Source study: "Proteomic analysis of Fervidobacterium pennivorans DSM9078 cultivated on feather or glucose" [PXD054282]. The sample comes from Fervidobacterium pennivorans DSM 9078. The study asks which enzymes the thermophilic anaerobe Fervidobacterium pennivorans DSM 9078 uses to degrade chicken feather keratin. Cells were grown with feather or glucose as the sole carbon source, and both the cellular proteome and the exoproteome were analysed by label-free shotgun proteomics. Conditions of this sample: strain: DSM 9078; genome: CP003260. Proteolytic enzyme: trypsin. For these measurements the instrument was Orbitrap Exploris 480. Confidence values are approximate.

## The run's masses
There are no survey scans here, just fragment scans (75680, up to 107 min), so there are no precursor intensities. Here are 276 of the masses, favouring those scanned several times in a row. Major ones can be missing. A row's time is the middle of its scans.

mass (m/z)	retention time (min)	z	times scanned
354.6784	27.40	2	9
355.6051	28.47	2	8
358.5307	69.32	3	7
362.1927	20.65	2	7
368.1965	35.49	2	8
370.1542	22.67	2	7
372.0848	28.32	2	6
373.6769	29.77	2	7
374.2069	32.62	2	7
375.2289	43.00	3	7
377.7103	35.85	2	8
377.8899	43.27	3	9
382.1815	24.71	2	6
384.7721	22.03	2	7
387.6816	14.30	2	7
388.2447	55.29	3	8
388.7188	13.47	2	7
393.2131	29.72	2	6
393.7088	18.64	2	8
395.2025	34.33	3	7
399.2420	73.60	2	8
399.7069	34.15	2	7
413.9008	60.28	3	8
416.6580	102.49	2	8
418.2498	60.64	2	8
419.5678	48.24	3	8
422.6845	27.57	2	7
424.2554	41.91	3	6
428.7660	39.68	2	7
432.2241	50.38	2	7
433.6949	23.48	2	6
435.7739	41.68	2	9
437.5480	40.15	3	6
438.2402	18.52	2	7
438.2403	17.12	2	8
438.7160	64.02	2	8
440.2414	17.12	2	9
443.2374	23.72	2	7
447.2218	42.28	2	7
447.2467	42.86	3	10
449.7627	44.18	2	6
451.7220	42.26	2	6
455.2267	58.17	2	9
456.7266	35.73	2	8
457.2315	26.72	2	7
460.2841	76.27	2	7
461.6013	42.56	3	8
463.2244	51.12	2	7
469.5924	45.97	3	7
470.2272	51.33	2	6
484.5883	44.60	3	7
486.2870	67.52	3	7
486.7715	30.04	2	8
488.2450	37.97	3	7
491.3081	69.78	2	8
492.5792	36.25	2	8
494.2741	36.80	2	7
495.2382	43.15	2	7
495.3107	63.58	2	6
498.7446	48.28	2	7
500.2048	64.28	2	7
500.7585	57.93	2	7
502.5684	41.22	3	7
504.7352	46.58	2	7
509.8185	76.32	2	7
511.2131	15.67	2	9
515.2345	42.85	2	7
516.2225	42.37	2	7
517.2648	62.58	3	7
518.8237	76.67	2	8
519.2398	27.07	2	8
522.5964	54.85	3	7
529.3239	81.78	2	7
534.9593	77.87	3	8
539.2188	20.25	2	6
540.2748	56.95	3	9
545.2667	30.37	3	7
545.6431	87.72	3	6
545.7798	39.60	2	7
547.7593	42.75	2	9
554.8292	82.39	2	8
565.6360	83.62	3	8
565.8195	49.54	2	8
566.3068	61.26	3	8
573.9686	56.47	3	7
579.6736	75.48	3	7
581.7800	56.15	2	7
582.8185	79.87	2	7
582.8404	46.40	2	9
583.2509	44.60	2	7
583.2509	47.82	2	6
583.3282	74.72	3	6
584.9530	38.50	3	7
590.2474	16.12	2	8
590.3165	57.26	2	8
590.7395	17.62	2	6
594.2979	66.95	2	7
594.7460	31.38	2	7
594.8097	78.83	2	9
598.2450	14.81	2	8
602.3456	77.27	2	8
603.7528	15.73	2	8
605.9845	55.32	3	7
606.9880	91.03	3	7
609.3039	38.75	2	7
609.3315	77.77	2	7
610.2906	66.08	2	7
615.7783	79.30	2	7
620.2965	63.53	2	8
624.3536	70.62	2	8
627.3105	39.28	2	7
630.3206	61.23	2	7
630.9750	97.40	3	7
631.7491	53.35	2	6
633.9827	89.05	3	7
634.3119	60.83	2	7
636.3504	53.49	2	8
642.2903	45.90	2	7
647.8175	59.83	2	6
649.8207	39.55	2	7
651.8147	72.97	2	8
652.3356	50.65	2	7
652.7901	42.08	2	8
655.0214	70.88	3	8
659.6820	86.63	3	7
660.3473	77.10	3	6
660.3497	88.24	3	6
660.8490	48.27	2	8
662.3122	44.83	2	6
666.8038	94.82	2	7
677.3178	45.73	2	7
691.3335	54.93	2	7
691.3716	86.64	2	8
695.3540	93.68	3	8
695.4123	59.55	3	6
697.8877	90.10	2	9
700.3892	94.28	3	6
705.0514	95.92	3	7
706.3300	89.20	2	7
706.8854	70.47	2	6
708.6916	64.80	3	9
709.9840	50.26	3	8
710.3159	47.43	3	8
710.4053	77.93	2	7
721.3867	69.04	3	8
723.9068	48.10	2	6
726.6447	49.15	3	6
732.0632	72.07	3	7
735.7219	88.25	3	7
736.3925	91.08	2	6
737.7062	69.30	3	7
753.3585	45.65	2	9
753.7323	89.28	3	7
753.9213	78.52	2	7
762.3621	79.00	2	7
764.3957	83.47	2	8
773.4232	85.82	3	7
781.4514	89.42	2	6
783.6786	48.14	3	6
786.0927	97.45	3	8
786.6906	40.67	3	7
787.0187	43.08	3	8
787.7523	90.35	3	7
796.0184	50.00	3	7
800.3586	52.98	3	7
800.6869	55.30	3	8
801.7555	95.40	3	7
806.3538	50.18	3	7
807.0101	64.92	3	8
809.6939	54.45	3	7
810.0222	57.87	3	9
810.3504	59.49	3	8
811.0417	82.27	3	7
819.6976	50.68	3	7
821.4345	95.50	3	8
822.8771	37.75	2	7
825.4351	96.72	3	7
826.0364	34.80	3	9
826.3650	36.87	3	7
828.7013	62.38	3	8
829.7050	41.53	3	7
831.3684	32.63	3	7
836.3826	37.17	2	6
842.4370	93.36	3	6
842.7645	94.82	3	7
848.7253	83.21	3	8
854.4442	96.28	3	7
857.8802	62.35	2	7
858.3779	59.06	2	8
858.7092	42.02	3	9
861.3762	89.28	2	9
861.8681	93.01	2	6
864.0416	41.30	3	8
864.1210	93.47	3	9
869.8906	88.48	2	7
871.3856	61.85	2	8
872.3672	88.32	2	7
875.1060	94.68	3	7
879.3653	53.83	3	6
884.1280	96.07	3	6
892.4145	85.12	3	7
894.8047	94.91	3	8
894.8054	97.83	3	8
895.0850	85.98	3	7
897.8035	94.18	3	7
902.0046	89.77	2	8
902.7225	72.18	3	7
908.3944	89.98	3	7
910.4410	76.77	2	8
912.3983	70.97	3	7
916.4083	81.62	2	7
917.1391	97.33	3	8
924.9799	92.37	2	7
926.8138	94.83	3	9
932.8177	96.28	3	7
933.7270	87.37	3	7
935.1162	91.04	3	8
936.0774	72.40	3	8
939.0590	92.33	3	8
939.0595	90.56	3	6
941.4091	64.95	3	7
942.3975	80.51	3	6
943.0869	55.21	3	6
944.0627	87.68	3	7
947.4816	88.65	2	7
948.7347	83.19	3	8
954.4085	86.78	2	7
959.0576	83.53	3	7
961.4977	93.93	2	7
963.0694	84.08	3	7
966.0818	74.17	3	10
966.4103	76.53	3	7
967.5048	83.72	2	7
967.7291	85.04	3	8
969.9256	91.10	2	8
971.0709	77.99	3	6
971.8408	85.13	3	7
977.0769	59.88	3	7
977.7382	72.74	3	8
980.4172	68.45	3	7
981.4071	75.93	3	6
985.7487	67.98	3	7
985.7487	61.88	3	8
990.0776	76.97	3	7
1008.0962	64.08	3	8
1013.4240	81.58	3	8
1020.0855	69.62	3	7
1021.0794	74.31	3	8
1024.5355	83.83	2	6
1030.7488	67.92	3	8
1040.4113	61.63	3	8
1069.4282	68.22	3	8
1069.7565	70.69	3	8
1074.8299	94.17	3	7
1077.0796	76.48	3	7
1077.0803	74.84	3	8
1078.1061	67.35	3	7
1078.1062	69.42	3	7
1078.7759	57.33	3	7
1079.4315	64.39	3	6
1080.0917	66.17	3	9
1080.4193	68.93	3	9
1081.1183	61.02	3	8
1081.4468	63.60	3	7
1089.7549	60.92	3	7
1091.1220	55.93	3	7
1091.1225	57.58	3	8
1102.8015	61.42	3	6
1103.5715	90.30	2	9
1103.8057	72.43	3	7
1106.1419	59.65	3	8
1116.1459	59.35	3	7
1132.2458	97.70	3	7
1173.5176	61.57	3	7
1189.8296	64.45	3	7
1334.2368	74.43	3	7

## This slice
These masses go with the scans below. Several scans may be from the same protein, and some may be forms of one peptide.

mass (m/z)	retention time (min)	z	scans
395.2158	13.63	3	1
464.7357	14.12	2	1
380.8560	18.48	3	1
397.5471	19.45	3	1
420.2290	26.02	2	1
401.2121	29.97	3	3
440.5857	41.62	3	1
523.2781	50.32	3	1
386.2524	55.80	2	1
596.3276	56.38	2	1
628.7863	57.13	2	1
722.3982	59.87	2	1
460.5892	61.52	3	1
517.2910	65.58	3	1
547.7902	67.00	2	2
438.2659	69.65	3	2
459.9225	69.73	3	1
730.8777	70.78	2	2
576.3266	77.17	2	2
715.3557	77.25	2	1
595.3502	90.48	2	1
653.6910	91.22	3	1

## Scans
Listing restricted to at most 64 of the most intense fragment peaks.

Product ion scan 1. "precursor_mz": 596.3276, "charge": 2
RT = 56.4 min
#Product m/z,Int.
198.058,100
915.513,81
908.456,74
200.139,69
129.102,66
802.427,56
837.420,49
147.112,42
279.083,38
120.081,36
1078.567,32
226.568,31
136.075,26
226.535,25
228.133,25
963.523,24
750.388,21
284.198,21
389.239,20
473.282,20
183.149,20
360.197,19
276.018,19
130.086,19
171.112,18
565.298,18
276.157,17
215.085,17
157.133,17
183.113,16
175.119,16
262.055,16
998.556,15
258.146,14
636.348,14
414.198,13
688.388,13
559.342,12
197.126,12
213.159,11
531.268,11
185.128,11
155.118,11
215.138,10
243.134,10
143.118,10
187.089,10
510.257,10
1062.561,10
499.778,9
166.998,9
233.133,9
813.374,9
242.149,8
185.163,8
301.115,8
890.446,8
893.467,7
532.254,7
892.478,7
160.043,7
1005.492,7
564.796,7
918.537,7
Call: IGIASNYLGAGR
Match probability: 0.99
From: Pyrimidine-nucleoside phosphorylase (Ferpe_0082, H9U9Q1)
Annotated peaks:
908.456: y9+
837.420: y8+
1078.567: y11+
136.075: imm. Y
750.388: y7+
284.198: b3+
473.282: y5+
360.197: y4+
171.112: b2+
175.119: y1+
636.348: y6+
531.268: y11-NH3++
143.118: a2+
242.149: int. GIA
890.446: y9-H2O+
Looks chimeric with: MM[Oxidation]INEGLLEK/2 at m/z 597.30, with y1+ 147.112, y2+ 276.157, b2+ 279.083, y3+ 389.239, y5+ 559.342, y6+ 688.388, y7+ 802.427, y8+ 915.513

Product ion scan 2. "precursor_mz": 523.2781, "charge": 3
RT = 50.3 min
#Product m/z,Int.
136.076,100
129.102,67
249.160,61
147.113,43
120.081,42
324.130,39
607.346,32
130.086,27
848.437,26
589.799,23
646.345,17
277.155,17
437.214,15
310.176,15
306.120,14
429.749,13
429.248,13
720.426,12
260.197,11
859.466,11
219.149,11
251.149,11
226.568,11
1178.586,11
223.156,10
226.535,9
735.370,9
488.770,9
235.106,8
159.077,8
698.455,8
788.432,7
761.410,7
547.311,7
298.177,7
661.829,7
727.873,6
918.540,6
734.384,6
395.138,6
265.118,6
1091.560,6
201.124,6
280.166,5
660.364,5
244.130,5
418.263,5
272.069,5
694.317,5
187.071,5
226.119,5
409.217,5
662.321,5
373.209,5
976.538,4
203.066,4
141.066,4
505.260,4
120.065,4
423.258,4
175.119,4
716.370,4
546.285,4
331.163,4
Call: LYISDKSDVESALK
Match probability: 0.99
From: Pyrimidine-nucleoside phosphorylase (Ferpe_0082, H9U9Q1)
Annotated peaks:
136.076: imm. Y
129.102: y1-H2O+
249.160: a2+
147.113: y1+
130.086: y1-NH3+
848.437: y8+
589.799: y11++
646.345: y12++
277.155: b2+
260.197: y2+
1178.586: y11+
488.770: y9++
159.077: int. SA
761.410: y7+
547.311: y5+
727.873: y13++
1091.560: y10+
201.124: y4-NH3++
244.130: int. DK
418.263: y4+
976.538: y9+
203.066: int. SD
141.066: int. SA-H2O
546.285: y10++
331.163: int. SDK

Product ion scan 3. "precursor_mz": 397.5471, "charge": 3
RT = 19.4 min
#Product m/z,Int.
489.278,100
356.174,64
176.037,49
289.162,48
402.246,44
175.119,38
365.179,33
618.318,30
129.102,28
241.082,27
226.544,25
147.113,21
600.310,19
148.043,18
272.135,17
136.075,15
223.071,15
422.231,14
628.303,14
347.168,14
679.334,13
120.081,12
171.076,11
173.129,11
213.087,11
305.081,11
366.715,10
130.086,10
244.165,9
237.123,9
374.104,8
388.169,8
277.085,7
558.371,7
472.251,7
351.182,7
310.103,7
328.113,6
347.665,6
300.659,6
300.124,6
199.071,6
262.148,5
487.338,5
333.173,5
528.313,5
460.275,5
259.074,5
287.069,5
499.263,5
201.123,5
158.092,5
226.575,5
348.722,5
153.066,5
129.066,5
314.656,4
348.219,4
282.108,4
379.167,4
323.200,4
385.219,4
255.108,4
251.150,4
Call: ESLESGKALEK
Match probability: 0.90
From: Pyrimidine-nucleoside phosphorylase (Ferpe_0082, H9U9Q1)
Annotated peaks:
129.102: y1-H2O+
147.113: y1+
422.231: y8-H2O++
366.715: y7++
130.086: y1-NH3+
199.071: b2-H2O+
460.275: y4+
323.200: y6++

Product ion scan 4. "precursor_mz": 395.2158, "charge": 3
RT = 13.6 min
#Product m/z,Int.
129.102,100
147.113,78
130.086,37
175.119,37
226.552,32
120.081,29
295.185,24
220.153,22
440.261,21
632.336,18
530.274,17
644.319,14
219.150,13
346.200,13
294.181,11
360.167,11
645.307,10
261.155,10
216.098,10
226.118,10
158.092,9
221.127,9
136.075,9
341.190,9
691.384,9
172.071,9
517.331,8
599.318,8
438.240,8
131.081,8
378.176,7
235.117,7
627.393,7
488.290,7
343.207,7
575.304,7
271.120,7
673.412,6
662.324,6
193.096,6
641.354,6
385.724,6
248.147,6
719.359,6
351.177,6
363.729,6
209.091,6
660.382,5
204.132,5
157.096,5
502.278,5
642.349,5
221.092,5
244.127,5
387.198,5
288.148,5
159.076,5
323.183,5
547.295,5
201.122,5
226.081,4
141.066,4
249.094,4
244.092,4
Call: VRNTQFPHGK
Match probability: 0.98
From: Diguanylate cyclase (GGDEF) domain-containing protein (Ferpe_0872, H9UBU3)
Annotated peaks:
129.102: y1-H2O+
147.113: y1+
130.086: y1-NH3+
120.081: b2-NH3++
341.190: y3+
599.318: b5+
438.240: y4+
204.132: y2+

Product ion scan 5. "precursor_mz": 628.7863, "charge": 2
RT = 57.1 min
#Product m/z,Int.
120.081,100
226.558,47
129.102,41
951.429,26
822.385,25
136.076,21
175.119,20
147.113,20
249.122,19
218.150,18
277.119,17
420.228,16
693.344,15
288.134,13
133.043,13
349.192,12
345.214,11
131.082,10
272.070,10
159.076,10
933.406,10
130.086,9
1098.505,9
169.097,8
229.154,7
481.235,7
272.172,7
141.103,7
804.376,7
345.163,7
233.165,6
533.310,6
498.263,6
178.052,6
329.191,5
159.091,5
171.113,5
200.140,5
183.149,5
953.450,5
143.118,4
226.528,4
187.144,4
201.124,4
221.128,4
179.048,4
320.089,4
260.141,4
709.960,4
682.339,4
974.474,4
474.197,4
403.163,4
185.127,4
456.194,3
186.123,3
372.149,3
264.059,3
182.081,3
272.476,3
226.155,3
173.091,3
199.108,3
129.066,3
Call: GTFEEC[Carbamidomethyl]LAMAK
Match probability: 0.99
From: Pyrimidine-nucleoside phosphorylase (Ferpe_0082, H9U9Q1)
Annotated peaks:
120.081: imm. F
129.102: y1-H2O+
951.429: y8+
822.385: y7+
147.113: y1+
249.122: int. TF
218.150: y2+
277.119: int. FE
420.228: y4+
693.344: y6+
288.134: b3-H2O+
133.043: imm. C(cam)
349.192: y3+
131.082: a2+
159.076: b2+
130.086: y1-NH3+
1098.505: y9+
804.376: y7-H2O+
533.310: y5+
200.140: y2-H2O+
201.124: y2-NH3+
221.128: int. TF-CO
403.163: int. EC[Carbamidomethyl]L
185.127: int. LA

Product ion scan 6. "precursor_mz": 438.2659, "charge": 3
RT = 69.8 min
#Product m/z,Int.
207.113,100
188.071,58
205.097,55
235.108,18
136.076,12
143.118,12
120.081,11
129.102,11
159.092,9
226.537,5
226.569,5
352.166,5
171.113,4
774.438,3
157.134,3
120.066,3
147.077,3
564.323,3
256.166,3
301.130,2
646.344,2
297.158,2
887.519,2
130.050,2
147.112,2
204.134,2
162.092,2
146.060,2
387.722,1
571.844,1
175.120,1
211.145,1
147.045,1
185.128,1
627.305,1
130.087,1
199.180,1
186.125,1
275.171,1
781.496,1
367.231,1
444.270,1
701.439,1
Call: GLAAILKEEIAGK
Match probability: 0.90
From: Diguanylate cyclase (GGDEF) domain-containing protein (Ferpe_0872, H9UBU3)
Annotated peaks:
143.118: a2+
129.102: y1-H2O+
171.113: b2+
774.438: y7+
646.344: y6+
887.519: y8+
147.112: y1+
204.134: y2+
387.722: y7++
571.844: y11++
130.087: y1-NH3+
186.125: y2-H2O+
275.171: y3+
444.270: y8++

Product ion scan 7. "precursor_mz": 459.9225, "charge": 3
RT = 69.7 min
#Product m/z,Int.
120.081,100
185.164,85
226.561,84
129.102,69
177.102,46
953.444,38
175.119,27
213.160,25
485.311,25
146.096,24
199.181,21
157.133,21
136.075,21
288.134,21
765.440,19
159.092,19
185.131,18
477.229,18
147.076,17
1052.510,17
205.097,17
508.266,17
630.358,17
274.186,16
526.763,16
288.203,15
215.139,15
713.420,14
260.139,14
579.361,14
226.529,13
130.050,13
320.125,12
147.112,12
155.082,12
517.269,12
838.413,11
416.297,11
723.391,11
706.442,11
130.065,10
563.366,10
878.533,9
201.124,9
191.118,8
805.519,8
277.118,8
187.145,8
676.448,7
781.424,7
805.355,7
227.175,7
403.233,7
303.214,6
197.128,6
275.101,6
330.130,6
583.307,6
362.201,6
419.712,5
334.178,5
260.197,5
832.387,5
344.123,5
Call: VLIVDDSKFWR
Match probability: 0.99
From: Diguanylate cyclase (GGDEF) domain-containing protein (Ferpe_0872, H9UBU3)
Annotated peaks:
120.081: imm. F
185.164: a2+
953.444: y7+
175.119: y1+
213.160: b2+
159.092: imm. W
477.229: y7++
1052.510: y8+
508.266: y3+
526.763: y8++
838.413: y6+
723.391: y5+
330.130: int. VDD
583.307: y9++
362.201: y5++
419.712: y6++

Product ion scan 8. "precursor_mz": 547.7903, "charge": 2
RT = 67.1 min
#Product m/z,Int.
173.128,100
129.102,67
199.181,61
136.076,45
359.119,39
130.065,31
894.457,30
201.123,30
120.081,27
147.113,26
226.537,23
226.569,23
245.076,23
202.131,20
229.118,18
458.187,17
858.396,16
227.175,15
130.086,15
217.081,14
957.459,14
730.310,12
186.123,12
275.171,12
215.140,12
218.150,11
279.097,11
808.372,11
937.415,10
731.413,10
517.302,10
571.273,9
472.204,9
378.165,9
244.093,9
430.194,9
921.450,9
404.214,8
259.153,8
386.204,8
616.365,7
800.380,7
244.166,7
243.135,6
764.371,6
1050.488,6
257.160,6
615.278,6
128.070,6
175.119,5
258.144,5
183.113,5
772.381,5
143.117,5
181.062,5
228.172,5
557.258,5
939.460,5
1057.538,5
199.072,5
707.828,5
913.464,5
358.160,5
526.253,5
Call: SIYDVLEQK
Match probability: 0.99
From: Diguanylate cyclase (GGDEF) domain-containing protein (Ferpe_0872, H9UBU3)
Annotated peaks:
173.128: a2+
129.102: y1-H2O+
136.076: imm. Y
894.457: y7+
201.123: b2+
147.113: y1+
130.086: y1-NH3+
275.171: y2+
517.302: y4+
378.165: int. YDV
404.214: y3+
259.153: y4++
386.204: y3-H2O+
616.365: y5+
257.160: y2-H2O+
258.144: y2-NH3+
183.113: b2-H2O+

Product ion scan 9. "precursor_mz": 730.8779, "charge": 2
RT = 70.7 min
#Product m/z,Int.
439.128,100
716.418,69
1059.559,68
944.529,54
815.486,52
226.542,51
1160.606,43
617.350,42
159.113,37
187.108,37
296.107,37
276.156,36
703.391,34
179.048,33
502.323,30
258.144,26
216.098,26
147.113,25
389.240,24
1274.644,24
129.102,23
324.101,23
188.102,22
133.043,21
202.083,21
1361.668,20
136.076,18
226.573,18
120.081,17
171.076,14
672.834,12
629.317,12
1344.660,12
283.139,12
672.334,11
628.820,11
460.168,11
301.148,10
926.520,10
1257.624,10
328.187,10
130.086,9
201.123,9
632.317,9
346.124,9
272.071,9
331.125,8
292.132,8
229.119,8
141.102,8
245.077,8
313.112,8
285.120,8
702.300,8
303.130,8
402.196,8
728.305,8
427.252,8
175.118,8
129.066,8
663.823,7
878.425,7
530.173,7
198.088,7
Call: VSNTDEVVDLIEK
Match probability: 0.99
From: Diguanylate cyclase (GGDEF) domain-containing protein (Ferpe_0872, H9UBU3)
Annotated peaks:
716.418: y6+
1059.559: y9+
944.529: y8+
815.486: y7+
1160.606: y10+
617.350: y5+
159.113: a2+
187.108: b2+
276.156: y2+
502.323: y4+
258.144: y2-H2O+
216.098: int. NT
147.113: y1+
389.240: y3+
1274.644: y11+
129.102: y1-H2O+
188.102: int. NT-CO
202.083: int. SN
1361.668: y12+
672.834: y12-NH3++
629.317: y11-NH3++
1344.660: y12-NH3+
283.139: b3-H2O+
672.334: y12-H2O++
628.820: y11-H2O++
460.168: int. NTDE
301.148: b3+
926.520: y8-H2O+
1257.624: y11-NH3+
328.187: int. EVV
130.086: y1-NH3+
201.123: int. EV-CO
346.124: int. TDE
331.125: int. NTD
229.119: int. EV
245.077: int. DE
313.112: int. NTD-H2O
285.120: int. SNT-H2O
303.130: int. SNT
402.196: b4+
728.305: b7-NH3+
427.252: int. VVDL
198.088: int. NT-H2O

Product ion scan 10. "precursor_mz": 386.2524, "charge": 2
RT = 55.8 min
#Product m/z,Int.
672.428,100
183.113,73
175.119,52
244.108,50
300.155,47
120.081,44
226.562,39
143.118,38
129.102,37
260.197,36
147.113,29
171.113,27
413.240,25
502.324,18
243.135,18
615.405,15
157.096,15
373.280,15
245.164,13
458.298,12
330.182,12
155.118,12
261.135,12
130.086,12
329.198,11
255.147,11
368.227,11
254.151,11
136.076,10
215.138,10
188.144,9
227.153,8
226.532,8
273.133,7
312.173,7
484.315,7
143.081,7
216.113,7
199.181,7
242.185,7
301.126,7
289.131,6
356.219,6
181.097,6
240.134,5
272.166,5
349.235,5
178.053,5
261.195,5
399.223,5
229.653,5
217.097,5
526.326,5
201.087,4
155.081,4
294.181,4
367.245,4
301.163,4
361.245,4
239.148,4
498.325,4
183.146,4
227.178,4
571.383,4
Call: VGIEILK
Match probability: 0.99
From: Pyrimidine-nucleoside phosphorylase (Ferpe_0082, H9U9Q1)
Annotated peaks:
672.428: y6+
300.155: int. GIE
129.102: a2+
260.197: y2+
147.113: y1+
413.240: int. GIEI
502.324: y4+
615.405: y5+
157.096: b2+
373.280: y3+
130.086: y1-NH3+
484.315: y4-H2O+
242.185: a3+
356.219: int. IEI
399.223: b4+

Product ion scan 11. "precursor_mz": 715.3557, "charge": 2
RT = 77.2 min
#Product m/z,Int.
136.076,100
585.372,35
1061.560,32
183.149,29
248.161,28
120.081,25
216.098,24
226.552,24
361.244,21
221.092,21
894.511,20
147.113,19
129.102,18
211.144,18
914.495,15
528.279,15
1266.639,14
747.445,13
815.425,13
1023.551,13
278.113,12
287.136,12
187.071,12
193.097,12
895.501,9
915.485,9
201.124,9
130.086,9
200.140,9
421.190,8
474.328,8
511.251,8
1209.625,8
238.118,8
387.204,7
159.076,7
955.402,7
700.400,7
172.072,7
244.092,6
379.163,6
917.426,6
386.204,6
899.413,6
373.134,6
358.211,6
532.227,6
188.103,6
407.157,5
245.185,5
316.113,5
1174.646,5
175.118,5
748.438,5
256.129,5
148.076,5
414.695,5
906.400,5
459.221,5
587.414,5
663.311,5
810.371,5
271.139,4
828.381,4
Call: YGGEEFC[Carbamidomethyl]LIITK
Match probability: 0.99
From: Diguanylate cyclase (GGDEF) domain-containing protein (Ferpe_0872, H9UBU3)
Annotated peaks:
136.076: imm. Y
248.161: y2+
120.081: imm. F
361.244: y3+
221.092: b2+
894.511: y7+
147.113: y1+
129.102: y1-H2O+
1266.639: y11+
747.445: y6+
1023.551: y8+
278.113: b3+
187.071: int. GE
193.097: a2+
130.086: y1-NH3+
421.190: int. FC[Carbamidomethyl]L
474.328: y4+
1209.625: y10+
387.204: int. C[Carbamidomethyl]LI
159.076: int. GE-CO
244.092: int. GGE
379.163: a4+
373.134: int. GGEE
407.157: b4+
316.113: int. GEE
587.414: y5+

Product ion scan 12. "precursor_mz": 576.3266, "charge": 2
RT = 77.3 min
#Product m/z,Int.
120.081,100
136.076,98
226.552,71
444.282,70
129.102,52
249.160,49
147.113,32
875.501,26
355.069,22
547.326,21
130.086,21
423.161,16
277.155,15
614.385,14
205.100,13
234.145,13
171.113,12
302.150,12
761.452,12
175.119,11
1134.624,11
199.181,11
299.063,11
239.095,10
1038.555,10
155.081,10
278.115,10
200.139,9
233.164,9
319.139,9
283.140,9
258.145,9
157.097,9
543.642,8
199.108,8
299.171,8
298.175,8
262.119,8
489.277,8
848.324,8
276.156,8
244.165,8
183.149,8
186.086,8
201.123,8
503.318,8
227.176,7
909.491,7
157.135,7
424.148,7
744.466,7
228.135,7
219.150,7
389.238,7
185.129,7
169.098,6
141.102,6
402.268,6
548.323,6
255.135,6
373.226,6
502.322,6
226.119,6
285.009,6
Call: IYNFGLPLSK
Match probability: 0.99
From: Diguanylate cyclase (GGDEF) domain-containing protein (Ferpe_0872, H9UBU3)
Annotated peaks:
120.081: imm. F
136.076: imm. Y
444.282: y4+
129.102: y1-H2O+
249.160: a2+
147.113: y1+
875.501: y8+
130.086: y1-NH3+
277.155: b2+
614.385: y6+
234.145: y2+
171.113: int. GL
761.452: y7+
1038.555: y9+
278.115: int. YN
319.139: int. NFG
298.175: int. PLS
262.119: int. NF
201.123: int. LS

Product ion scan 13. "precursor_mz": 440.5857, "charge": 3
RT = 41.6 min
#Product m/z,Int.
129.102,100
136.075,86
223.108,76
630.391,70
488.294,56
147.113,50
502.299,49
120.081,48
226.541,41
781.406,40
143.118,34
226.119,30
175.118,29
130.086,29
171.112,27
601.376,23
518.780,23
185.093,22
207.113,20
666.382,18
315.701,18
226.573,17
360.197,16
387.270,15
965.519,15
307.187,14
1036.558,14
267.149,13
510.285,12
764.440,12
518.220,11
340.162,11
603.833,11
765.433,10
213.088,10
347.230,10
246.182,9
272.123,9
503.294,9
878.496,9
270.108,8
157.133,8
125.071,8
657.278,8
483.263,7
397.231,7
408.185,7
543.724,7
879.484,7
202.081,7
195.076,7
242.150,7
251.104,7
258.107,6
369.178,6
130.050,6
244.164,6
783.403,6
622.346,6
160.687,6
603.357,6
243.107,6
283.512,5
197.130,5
Compared with scan 1, the neutral mass is about 128.09 Da heavier. The peaks in common include that scan's b2+. Shifted by that mass: scan 1's y4+ to 488.294 (y5+ here), y5+ to 601.376 (y6+ here), y6+ to 764.440 (y7+ here), y7+ to 878.496 (y8+ here), y8+ to 965.519 (y9+ here).
Call: IGIASNYLGAGRK
Match probability: 0.99
From: Pyrimidine-nucleoside phosphorylase (Ferpe_0082, H9U9Q1)
Annotated peaks:
129.102: y1-H2O+
136.075: imm. Y
488.294: y5+
147.113: y1+
143.118: a2+
130.086: y1-NH3+
171.112: b2+
601.376: y6+
518.780: y10++
965.519: y9+
1036.558: y10+
764.440: y7+
603.833: y12++
878.496: y8+
483.263: y9++
242.150: int. GIA

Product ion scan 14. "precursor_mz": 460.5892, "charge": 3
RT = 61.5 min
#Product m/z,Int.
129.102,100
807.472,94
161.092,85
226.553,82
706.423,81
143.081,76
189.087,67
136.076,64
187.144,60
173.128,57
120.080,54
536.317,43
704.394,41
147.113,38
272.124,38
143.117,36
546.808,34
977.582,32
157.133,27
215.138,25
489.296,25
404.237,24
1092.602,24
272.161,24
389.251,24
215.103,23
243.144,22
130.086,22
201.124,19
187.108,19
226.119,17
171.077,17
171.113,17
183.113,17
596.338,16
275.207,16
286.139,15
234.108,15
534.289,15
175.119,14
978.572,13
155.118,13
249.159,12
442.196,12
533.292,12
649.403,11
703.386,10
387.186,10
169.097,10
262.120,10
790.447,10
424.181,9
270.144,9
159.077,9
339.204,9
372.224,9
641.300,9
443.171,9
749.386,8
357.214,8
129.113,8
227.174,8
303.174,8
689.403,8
Call: STVDGLTGLFNKK
Match probability: 0.99
From: Diguanylate cyclase (GGDEF) domain-containing protein (Ferpe_0872, H9UBU3)
Annotated peaks:
129.102: y1-H2O+
807.472: y7+
161.092: a2+
706.423: y6+
189.087: b2+
187.144: int. LT-CO
173.128: int. TV-CO
120.080: imm. F
536.317: y4+
147.113: y1+
272.124: int. VDG
143.117: int. GL-CO
546.808: y10++
977.582: y9+
215.138: int. LT
489.296: y9++
404.237: y7++
1092.602: y10+
272.161: int. GLT
389.251: y3+
215.103: int. VD
243.144: int. NK
130.086: y1-NH3+
201.124: int. TV
187.108: int. VD-CO
171.077: b2-H2O+
171.113: int. GL
183.113: int. TV-H2O
596.338: y11++
275.207: y2+
286.139: int. DGL
442.196: b5-H2O+
649.403: y5+
387.186: int. DGLT
262.120: int. FN
790.447: y7-NH3+
270.144: b3-H2O+
159.077: int. TG
372.224: y3-NH3+
689.403: y6-NH3+

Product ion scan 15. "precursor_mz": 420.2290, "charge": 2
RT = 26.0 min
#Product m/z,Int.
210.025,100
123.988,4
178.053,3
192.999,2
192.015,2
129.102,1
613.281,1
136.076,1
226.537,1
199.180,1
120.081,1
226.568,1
Call: LLSESYK
Match probability: 0.60
From: Pyrimidine-nucleoside phosphorylase (Ferpe_0082, H9U9Q1), if the peptide is right
Annotated peaks:
129.102: y1-H2O+
613.281: y5+
136.076: imm. Y
199.180: a2+

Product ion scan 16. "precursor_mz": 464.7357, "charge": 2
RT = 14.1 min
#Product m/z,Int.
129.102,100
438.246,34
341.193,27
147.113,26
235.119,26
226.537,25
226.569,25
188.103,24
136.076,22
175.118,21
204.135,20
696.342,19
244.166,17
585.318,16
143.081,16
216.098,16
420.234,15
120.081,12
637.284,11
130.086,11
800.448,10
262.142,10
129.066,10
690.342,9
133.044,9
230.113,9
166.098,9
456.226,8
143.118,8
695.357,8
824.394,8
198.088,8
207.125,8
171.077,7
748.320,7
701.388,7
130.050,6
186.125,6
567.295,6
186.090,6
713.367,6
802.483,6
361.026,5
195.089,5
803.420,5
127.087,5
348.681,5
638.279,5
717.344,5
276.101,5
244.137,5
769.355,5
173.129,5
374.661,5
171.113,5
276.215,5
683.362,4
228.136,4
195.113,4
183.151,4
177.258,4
Against scan 4, this peptide measures about 255.17 Da lighter. Recurring here: that scan's y1+, y2+, y3+ and y4+.
Call: NTQFPHGK
Match probability: 0.99
From: Diguanylate cyclase (GGDEF) domain-containing protein (Ferpe_0872, H9UBU3)
Annotated peaks:
129.102: y1-H2O+
438.246: y4+
341.193: y3+
147.113: y1+
188.103: a2+
204.135: y2+
696.342: y6-NH3+
585.318: y5+
216.098: b2+
420.234: y4-H2O+
120.081: imm. F
130.086: y1-NH3+
456.226: precursor-NH3++
198.088: b2-H2O+
186.125: y2-H2O+
713.367: y6+
348.681: y6-NH3++

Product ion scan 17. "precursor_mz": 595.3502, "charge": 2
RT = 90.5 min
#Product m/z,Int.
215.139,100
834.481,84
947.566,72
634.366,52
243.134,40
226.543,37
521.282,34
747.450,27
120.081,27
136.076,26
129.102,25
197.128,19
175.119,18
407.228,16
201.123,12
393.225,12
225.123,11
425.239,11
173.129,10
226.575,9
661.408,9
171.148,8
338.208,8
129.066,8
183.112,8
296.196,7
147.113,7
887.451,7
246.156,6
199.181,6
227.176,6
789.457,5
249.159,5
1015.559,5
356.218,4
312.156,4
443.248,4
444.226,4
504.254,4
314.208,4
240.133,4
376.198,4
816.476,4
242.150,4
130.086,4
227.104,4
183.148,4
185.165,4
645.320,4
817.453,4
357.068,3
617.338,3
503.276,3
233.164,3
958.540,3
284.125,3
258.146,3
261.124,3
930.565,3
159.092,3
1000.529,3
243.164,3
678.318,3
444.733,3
Call: EILSLIQFAR
Match probability: 0.99
From: Diguanylate cyclase (GGDEF) domain-containing protein (Ferpe_0872, H9UBU3)
Annotated peaks:
215.139: a2+
834.481: y7+
947.566: y8+
634.366: y5+
243.134: b2+
521.282: y4+
747.450: y6+
120.081: imm. F
175.119: y1+
201.123: int. LS
393.225: y3+
225.123: b2-H2O+
425.239: b4-H2O+
173.129: int. LS-CO
338.208: b3-H2O+
183.112: int. LS-H2O
296.196: int. ILS-H2O
246.156: y2+
199.181: int. IL-CO
227.176: int. IL
356.218: b3+
443.248: b4+
504.254: y4-NH3+
314.208: int. ILS
376.198: y3-NH3+
816.476: y7-H2O+
242.150: int. IQ
817.453: y7-NH3+
617.338: y5-NH3+

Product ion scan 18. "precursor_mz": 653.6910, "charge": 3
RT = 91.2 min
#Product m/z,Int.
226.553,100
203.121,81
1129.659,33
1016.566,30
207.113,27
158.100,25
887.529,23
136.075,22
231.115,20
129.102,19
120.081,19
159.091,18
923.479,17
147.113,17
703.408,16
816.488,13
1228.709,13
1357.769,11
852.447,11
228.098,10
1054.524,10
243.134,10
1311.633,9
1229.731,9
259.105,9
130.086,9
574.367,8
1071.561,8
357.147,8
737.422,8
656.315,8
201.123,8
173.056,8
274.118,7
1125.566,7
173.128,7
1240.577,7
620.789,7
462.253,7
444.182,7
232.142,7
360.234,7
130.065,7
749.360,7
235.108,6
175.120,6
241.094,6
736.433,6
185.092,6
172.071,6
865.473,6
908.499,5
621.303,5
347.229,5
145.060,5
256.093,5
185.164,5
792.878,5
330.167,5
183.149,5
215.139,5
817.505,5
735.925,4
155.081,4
Call: MVGNSLEVLEAIETLKGR
Match probability: 0.99
From: Pyrimidine-nucleoside phosphorylase (Ferpe_0082, H9U9Q1)
Annotated peaks:
203.121: a2+
1129.659: y10+
1016.566: y9+
887.529: y8+
231.115: b2+
703.408: y6+
816.488: y7+
1228.709: y11+
1357.769: y12+
1054.524: b10-H2O+
259.105: int. GNS
574.367: y5+
1125.566: b11-H2O+
232.142: y2+
360.234: y3+
175.120: y1+
241.094: int. GNS-H2O
736.433: y13++ iso1
330.167: int. SLE
735.925: y13++

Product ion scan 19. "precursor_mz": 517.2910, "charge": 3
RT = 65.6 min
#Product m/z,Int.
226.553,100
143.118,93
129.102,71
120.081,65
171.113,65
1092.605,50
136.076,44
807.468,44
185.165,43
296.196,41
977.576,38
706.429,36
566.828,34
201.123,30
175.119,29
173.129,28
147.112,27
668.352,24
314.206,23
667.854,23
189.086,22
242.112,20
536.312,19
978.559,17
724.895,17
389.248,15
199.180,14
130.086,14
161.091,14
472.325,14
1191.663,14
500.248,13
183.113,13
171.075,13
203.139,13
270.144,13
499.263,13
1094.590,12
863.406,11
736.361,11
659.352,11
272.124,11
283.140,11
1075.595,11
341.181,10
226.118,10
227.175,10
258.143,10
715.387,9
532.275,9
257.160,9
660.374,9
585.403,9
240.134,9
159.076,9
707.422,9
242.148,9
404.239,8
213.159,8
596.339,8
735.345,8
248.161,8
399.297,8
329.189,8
Compared with scan 14, this peptide measures about 170.11 Da heavier. Shared peaks include scan 14's y3+, y4+, y6+, y7+, y7++, y9+, y10+ and y11++.
Call: VASTVDGLTGLFNKK
Match probability: 0.99
From: Diguanylate cyclase (GGDEF) domain-containing protein (Ferpe_0872, H9UBU3)
Annotated peaks:
143.118: a2+
129.102: y1-H2O+
120.081: imm. F
171.113: b2+
1092.605: y10+
807.468: y7+
977.576: y9+
706.429: y6+
147.112: y1+
536.312: y4+
389.248: y3+
130.086: y1-NH3+
1191.663: y11+
272.124: int. VDG
1075.595: y10-NH3+
341.181: b4-H2O+
258.143: b3+
240.134: b3-H2O+
404.239: y7++
596.339: y11++

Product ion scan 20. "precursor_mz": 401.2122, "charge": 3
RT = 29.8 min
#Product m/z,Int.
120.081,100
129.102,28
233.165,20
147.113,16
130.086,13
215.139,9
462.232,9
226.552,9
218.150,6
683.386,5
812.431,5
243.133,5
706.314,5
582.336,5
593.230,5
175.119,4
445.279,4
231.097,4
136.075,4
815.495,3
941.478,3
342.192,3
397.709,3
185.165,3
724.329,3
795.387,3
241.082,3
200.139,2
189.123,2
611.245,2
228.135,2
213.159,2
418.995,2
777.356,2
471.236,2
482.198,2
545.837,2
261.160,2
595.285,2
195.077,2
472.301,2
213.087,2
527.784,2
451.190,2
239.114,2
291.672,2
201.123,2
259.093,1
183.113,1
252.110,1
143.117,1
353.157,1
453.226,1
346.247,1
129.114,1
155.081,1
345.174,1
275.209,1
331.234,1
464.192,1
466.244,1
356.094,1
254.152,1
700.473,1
Call: FLEETHNLAK
Match probability: 0.99
From: Diguanylate cyclase (GGDEF) domain-containing protein (Ferpe_0872, H9UBU3)
Annotated peaks:
120.081: imm. F
129.102: y1-H2O+
233.165: a2+
147.113: y1+
130.086: y1-NH3+
215.139: int. LE-CO
462.232: y8-H2O++
218.150: y2+
683.386: y6+
812.431: y7+
243.133: int. LE
582.336: y5+
445.279: y4+
231.097: int. ET
941.478: y8+
342.192: y6++
397.709: y7-H2O++
795.387: y7-NH3+
241.082: int. EE-H2O
200.139: y2-H2O+
228.135: int. NL
471.236: y8++
482.198: int. ETHN
261.160: b2+
213.087: int. ET-H2O
527.784: y9++
239.114: int. TH
291.672: y5++
201.123: y2-NH3+
259.093: int. EE
252.110: int. HN
353.157: int. THN
331.234: y3+
466.244: int. THNL

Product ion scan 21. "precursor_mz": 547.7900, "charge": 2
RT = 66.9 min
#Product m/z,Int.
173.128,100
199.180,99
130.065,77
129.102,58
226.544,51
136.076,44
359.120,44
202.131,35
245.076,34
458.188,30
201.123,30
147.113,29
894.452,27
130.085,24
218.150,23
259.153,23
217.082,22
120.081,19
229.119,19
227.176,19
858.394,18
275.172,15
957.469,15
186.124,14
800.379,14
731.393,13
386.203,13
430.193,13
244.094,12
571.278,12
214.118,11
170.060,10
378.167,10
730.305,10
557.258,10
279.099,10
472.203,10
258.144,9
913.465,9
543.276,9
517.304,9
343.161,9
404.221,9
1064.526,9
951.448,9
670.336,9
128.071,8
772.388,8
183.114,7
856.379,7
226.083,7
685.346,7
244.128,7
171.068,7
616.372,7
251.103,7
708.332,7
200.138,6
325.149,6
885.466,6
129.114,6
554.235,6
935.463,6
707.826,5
Same precursor as scan 8 and at about the same time. The peaks in common include scan 8's b2+, y1+, y2+, y4+, y4++, y5+ and y7+.
Call: SIYDVLEQK
Match probability: 0.99
From: Diguanylate cyclase (GGDEF) domain-containing protein (Ferpe_0872, H9UBU3)
Annotated peaks:
173.128: a2+
129.102: y1-H2O+
136.076: imm. Y
201.123: b2+
147.113: y1+
894.452: y7+
130.085: y1-NH3+
259.153: y4++
275.172: y2+
731.393: y6+
386.203: y3-H2O+
378.167: int. YDV
258.144: y2-NH3+
517.304: y4+
183.114: b2-H2O+
616.372: y5+

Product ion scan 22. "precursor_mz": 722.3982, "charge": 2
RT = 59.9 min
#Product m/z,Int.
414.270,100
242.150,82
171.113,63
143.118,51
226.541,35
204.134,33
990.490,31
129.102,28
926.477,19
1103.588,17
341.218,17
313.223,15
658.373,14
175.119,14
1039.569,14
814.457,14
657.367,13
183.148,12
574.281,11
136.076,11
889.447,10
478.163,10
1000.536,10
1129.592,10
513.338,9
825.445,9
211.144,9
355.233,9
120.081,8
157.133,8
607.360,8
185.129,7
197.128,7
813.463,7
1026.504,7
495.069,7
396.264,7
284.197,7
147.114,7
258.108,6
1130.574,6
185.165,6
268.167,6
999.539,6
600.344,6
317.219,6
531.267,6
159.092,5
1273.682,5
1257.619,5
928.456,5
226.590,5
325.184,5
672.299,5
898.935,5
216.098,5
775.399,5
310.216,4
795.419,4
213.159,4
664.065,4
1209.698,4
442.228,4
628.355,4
Call: AVAVLTNM[Oxidation]DVPLGK
Match probability: 0.99
From: Pyrimidine-nucleoside phosphorylase (Ferpe_0082, H9U9Q1)
Annotated peaks:
414.270: y4+
242.150: b3+
171.113: b2+
143.118: a2+
204.134: y2+
990.490: y9+
129.102: y1-H2O+
341.218: b4+
313.223: a4+
183.148: int. PL-CO
889.447: y8+
478.163: int. TNM[Oxidation]D
513.338: y5+
825.445: y8-CH4SO+
211.144: int. PL
197.128: int. VP
284.197: int. AVL
147.114: y1+
185.165: int. VL-CO
268.167: int. PLG
317.219: y3+
1273.682: y12+
216.098: int. TN
775.399: y7+
213.159: int. VL

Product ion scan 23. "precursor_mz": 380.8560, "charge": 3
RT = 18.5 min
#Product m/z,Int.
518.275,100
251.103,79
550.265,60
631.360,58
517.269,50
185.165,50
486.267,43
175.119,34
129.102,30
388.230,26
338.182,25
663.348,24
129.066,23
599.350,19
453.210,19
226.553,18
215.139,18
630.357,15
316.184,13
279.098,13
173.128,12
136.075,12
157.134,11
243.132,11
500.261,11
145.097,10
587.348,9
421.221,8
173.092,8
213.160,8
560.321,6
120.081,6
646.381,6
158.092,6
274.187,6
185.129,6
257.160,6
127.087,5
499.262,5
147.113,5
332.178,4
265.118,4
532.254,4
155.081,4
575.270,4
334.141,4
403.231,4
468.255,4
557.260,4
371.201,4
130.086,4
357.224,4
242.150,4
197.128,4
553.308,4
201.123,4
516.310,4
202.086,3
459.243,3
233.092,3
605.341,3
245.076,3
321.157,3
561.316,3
Call: TKEDTIDYR
Match probability: 0.60
From: Pyrimidine-nucleoside phosphorylase (Ferpe_0082, H9U9Q1), if the peptide is right
Annotated peaks:
175.119: y1+
338.182: y2+
453.210: y3+
136.075: imm. Y
158.092: y1-NH3+
575.270: b5+
557.260: b5-H2O+
321.157: y2-NH3+

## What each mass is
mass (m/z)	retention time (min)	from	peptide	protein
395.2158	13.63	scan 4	VRNTQFPHGK	Diguanylate cyclase (GGDEF) domain-containing protein (H9UBU3)
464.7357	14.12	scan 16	NTQFPHGK	Diguanylate cyclase (GGDEF) domain-containing protein (H9UBU3)
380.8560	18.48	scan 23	TKEDTIDYR (uncertain)	Pyrimidine-nucleoside phosphorylase (H9U9Q1), if the peptide is right
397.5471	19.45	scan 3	ESLESGKALEK	Pyrimidine-nucleoside phosphorylase (H9U9Q1)
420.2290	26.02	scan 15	LLSESYK (uncertain)	Pyrimidine-nucleoside phosphorylase (H9U9Q1), if the peptide is right
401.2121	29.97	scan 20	FLEETHNLAK	Diguanylate cyclase (GGDEF) domain-containing protein (H9UBU3)
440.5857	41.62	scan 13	IGIASNYLGAGRK	Pyrimidine-nucleoside phosphorylase (H9U9Q1)
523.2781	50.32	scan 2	LYISDKSDVESALK	Pyrimidine-nucleoside phosphorylase (H9U9Q1)
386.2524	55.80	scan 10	VGIEILK	Pyrimidine-nucleoside phosphorylase (H9U9Q1)
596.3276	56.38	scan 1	IGIASNYLGAGR	Pyrimidine-nucleoside phosphorylase (H9U9Q1)
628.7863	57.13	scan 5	GTFEEC[Carbamidomethyl]LAMAK	Pyrimidine-nucleoside phosphorylase (H9U9Q1)
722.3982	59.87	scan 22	AVAVLTNM[Oxidation]DVPLGK	Pyrimidine-nucleoside phosphorylase (H9U9Q1)
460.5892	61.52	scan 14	STVDGLTGLFNKK	Diguanylate cyclase (GGDEF) domain-containing protein (H9UBU3)
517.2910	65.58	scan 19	VASTVDGLTGLFNKK	Diguanylate cyclase (GGDEF) domain-containing protein (H9UBU3)
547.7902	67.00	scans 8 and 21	SIYDVLEQK	Diguanylate cyclase (GGDEF) domain-containing protein (H9UBU3)
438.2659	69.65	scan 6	GLAAILKEEIAGK	Diguanylate cyclase (GGDEF) domain-containing protein (H9UBU3)
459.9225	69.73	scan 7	VLIVDDSKFWR	Diguanylate cyclase (GGDEF) domain-containing protein (H9UBU3)
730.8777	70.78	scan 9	VSNTDEVVDLIEK	Diguanylate cyclase (GGDEF) domain-containing protein (H9UBU3)
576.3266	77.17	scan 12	IYNFGLPLSK	Diguanylate cyclase (GGDEF) domain-containing protein (H9UBU3)
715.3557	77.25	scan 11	YGGEEFC[Carbamidomethyl]LIITK	Diguanylate cyclase (GGDEF) domain-containing protein (H9UBU3)
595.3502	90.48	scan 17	EILSLIQFAR	Diguanylate cyclase (GGDEF) domain-containing protein (H9UBU3)
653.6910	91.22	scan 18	MVGNSLEVLEAIETLKGR	Pyrimidine-nucleoside phosphorylase (H9U9Q1)

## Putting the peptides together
- Scans 1, 2, 3, 5, 10, 13, 18 and 22: 8 peptides of Pyrimidine-nucleoside phosphorylase (Ferpe_0082, H9U9Q1). These scans cover residues 232-263, 286-307, 354-366, 376-382 and 397-410 of its 434 residues. Scans 15 and 23 may belong here too.
- Scans 4, 6, 7, 8, 9, 11, 12, 14, 16, 17, 19, 20 and 21: 12 peptides of Diguanylate cyclase (GGDEF) domain-containing protein (Ferpe_0872, H9UBU3). These scans cover residues 5-15, 138-146, 155-164, 198-207, 294-308, 313-322, 356-368, 374-398 and 403-412 of its 471 residues.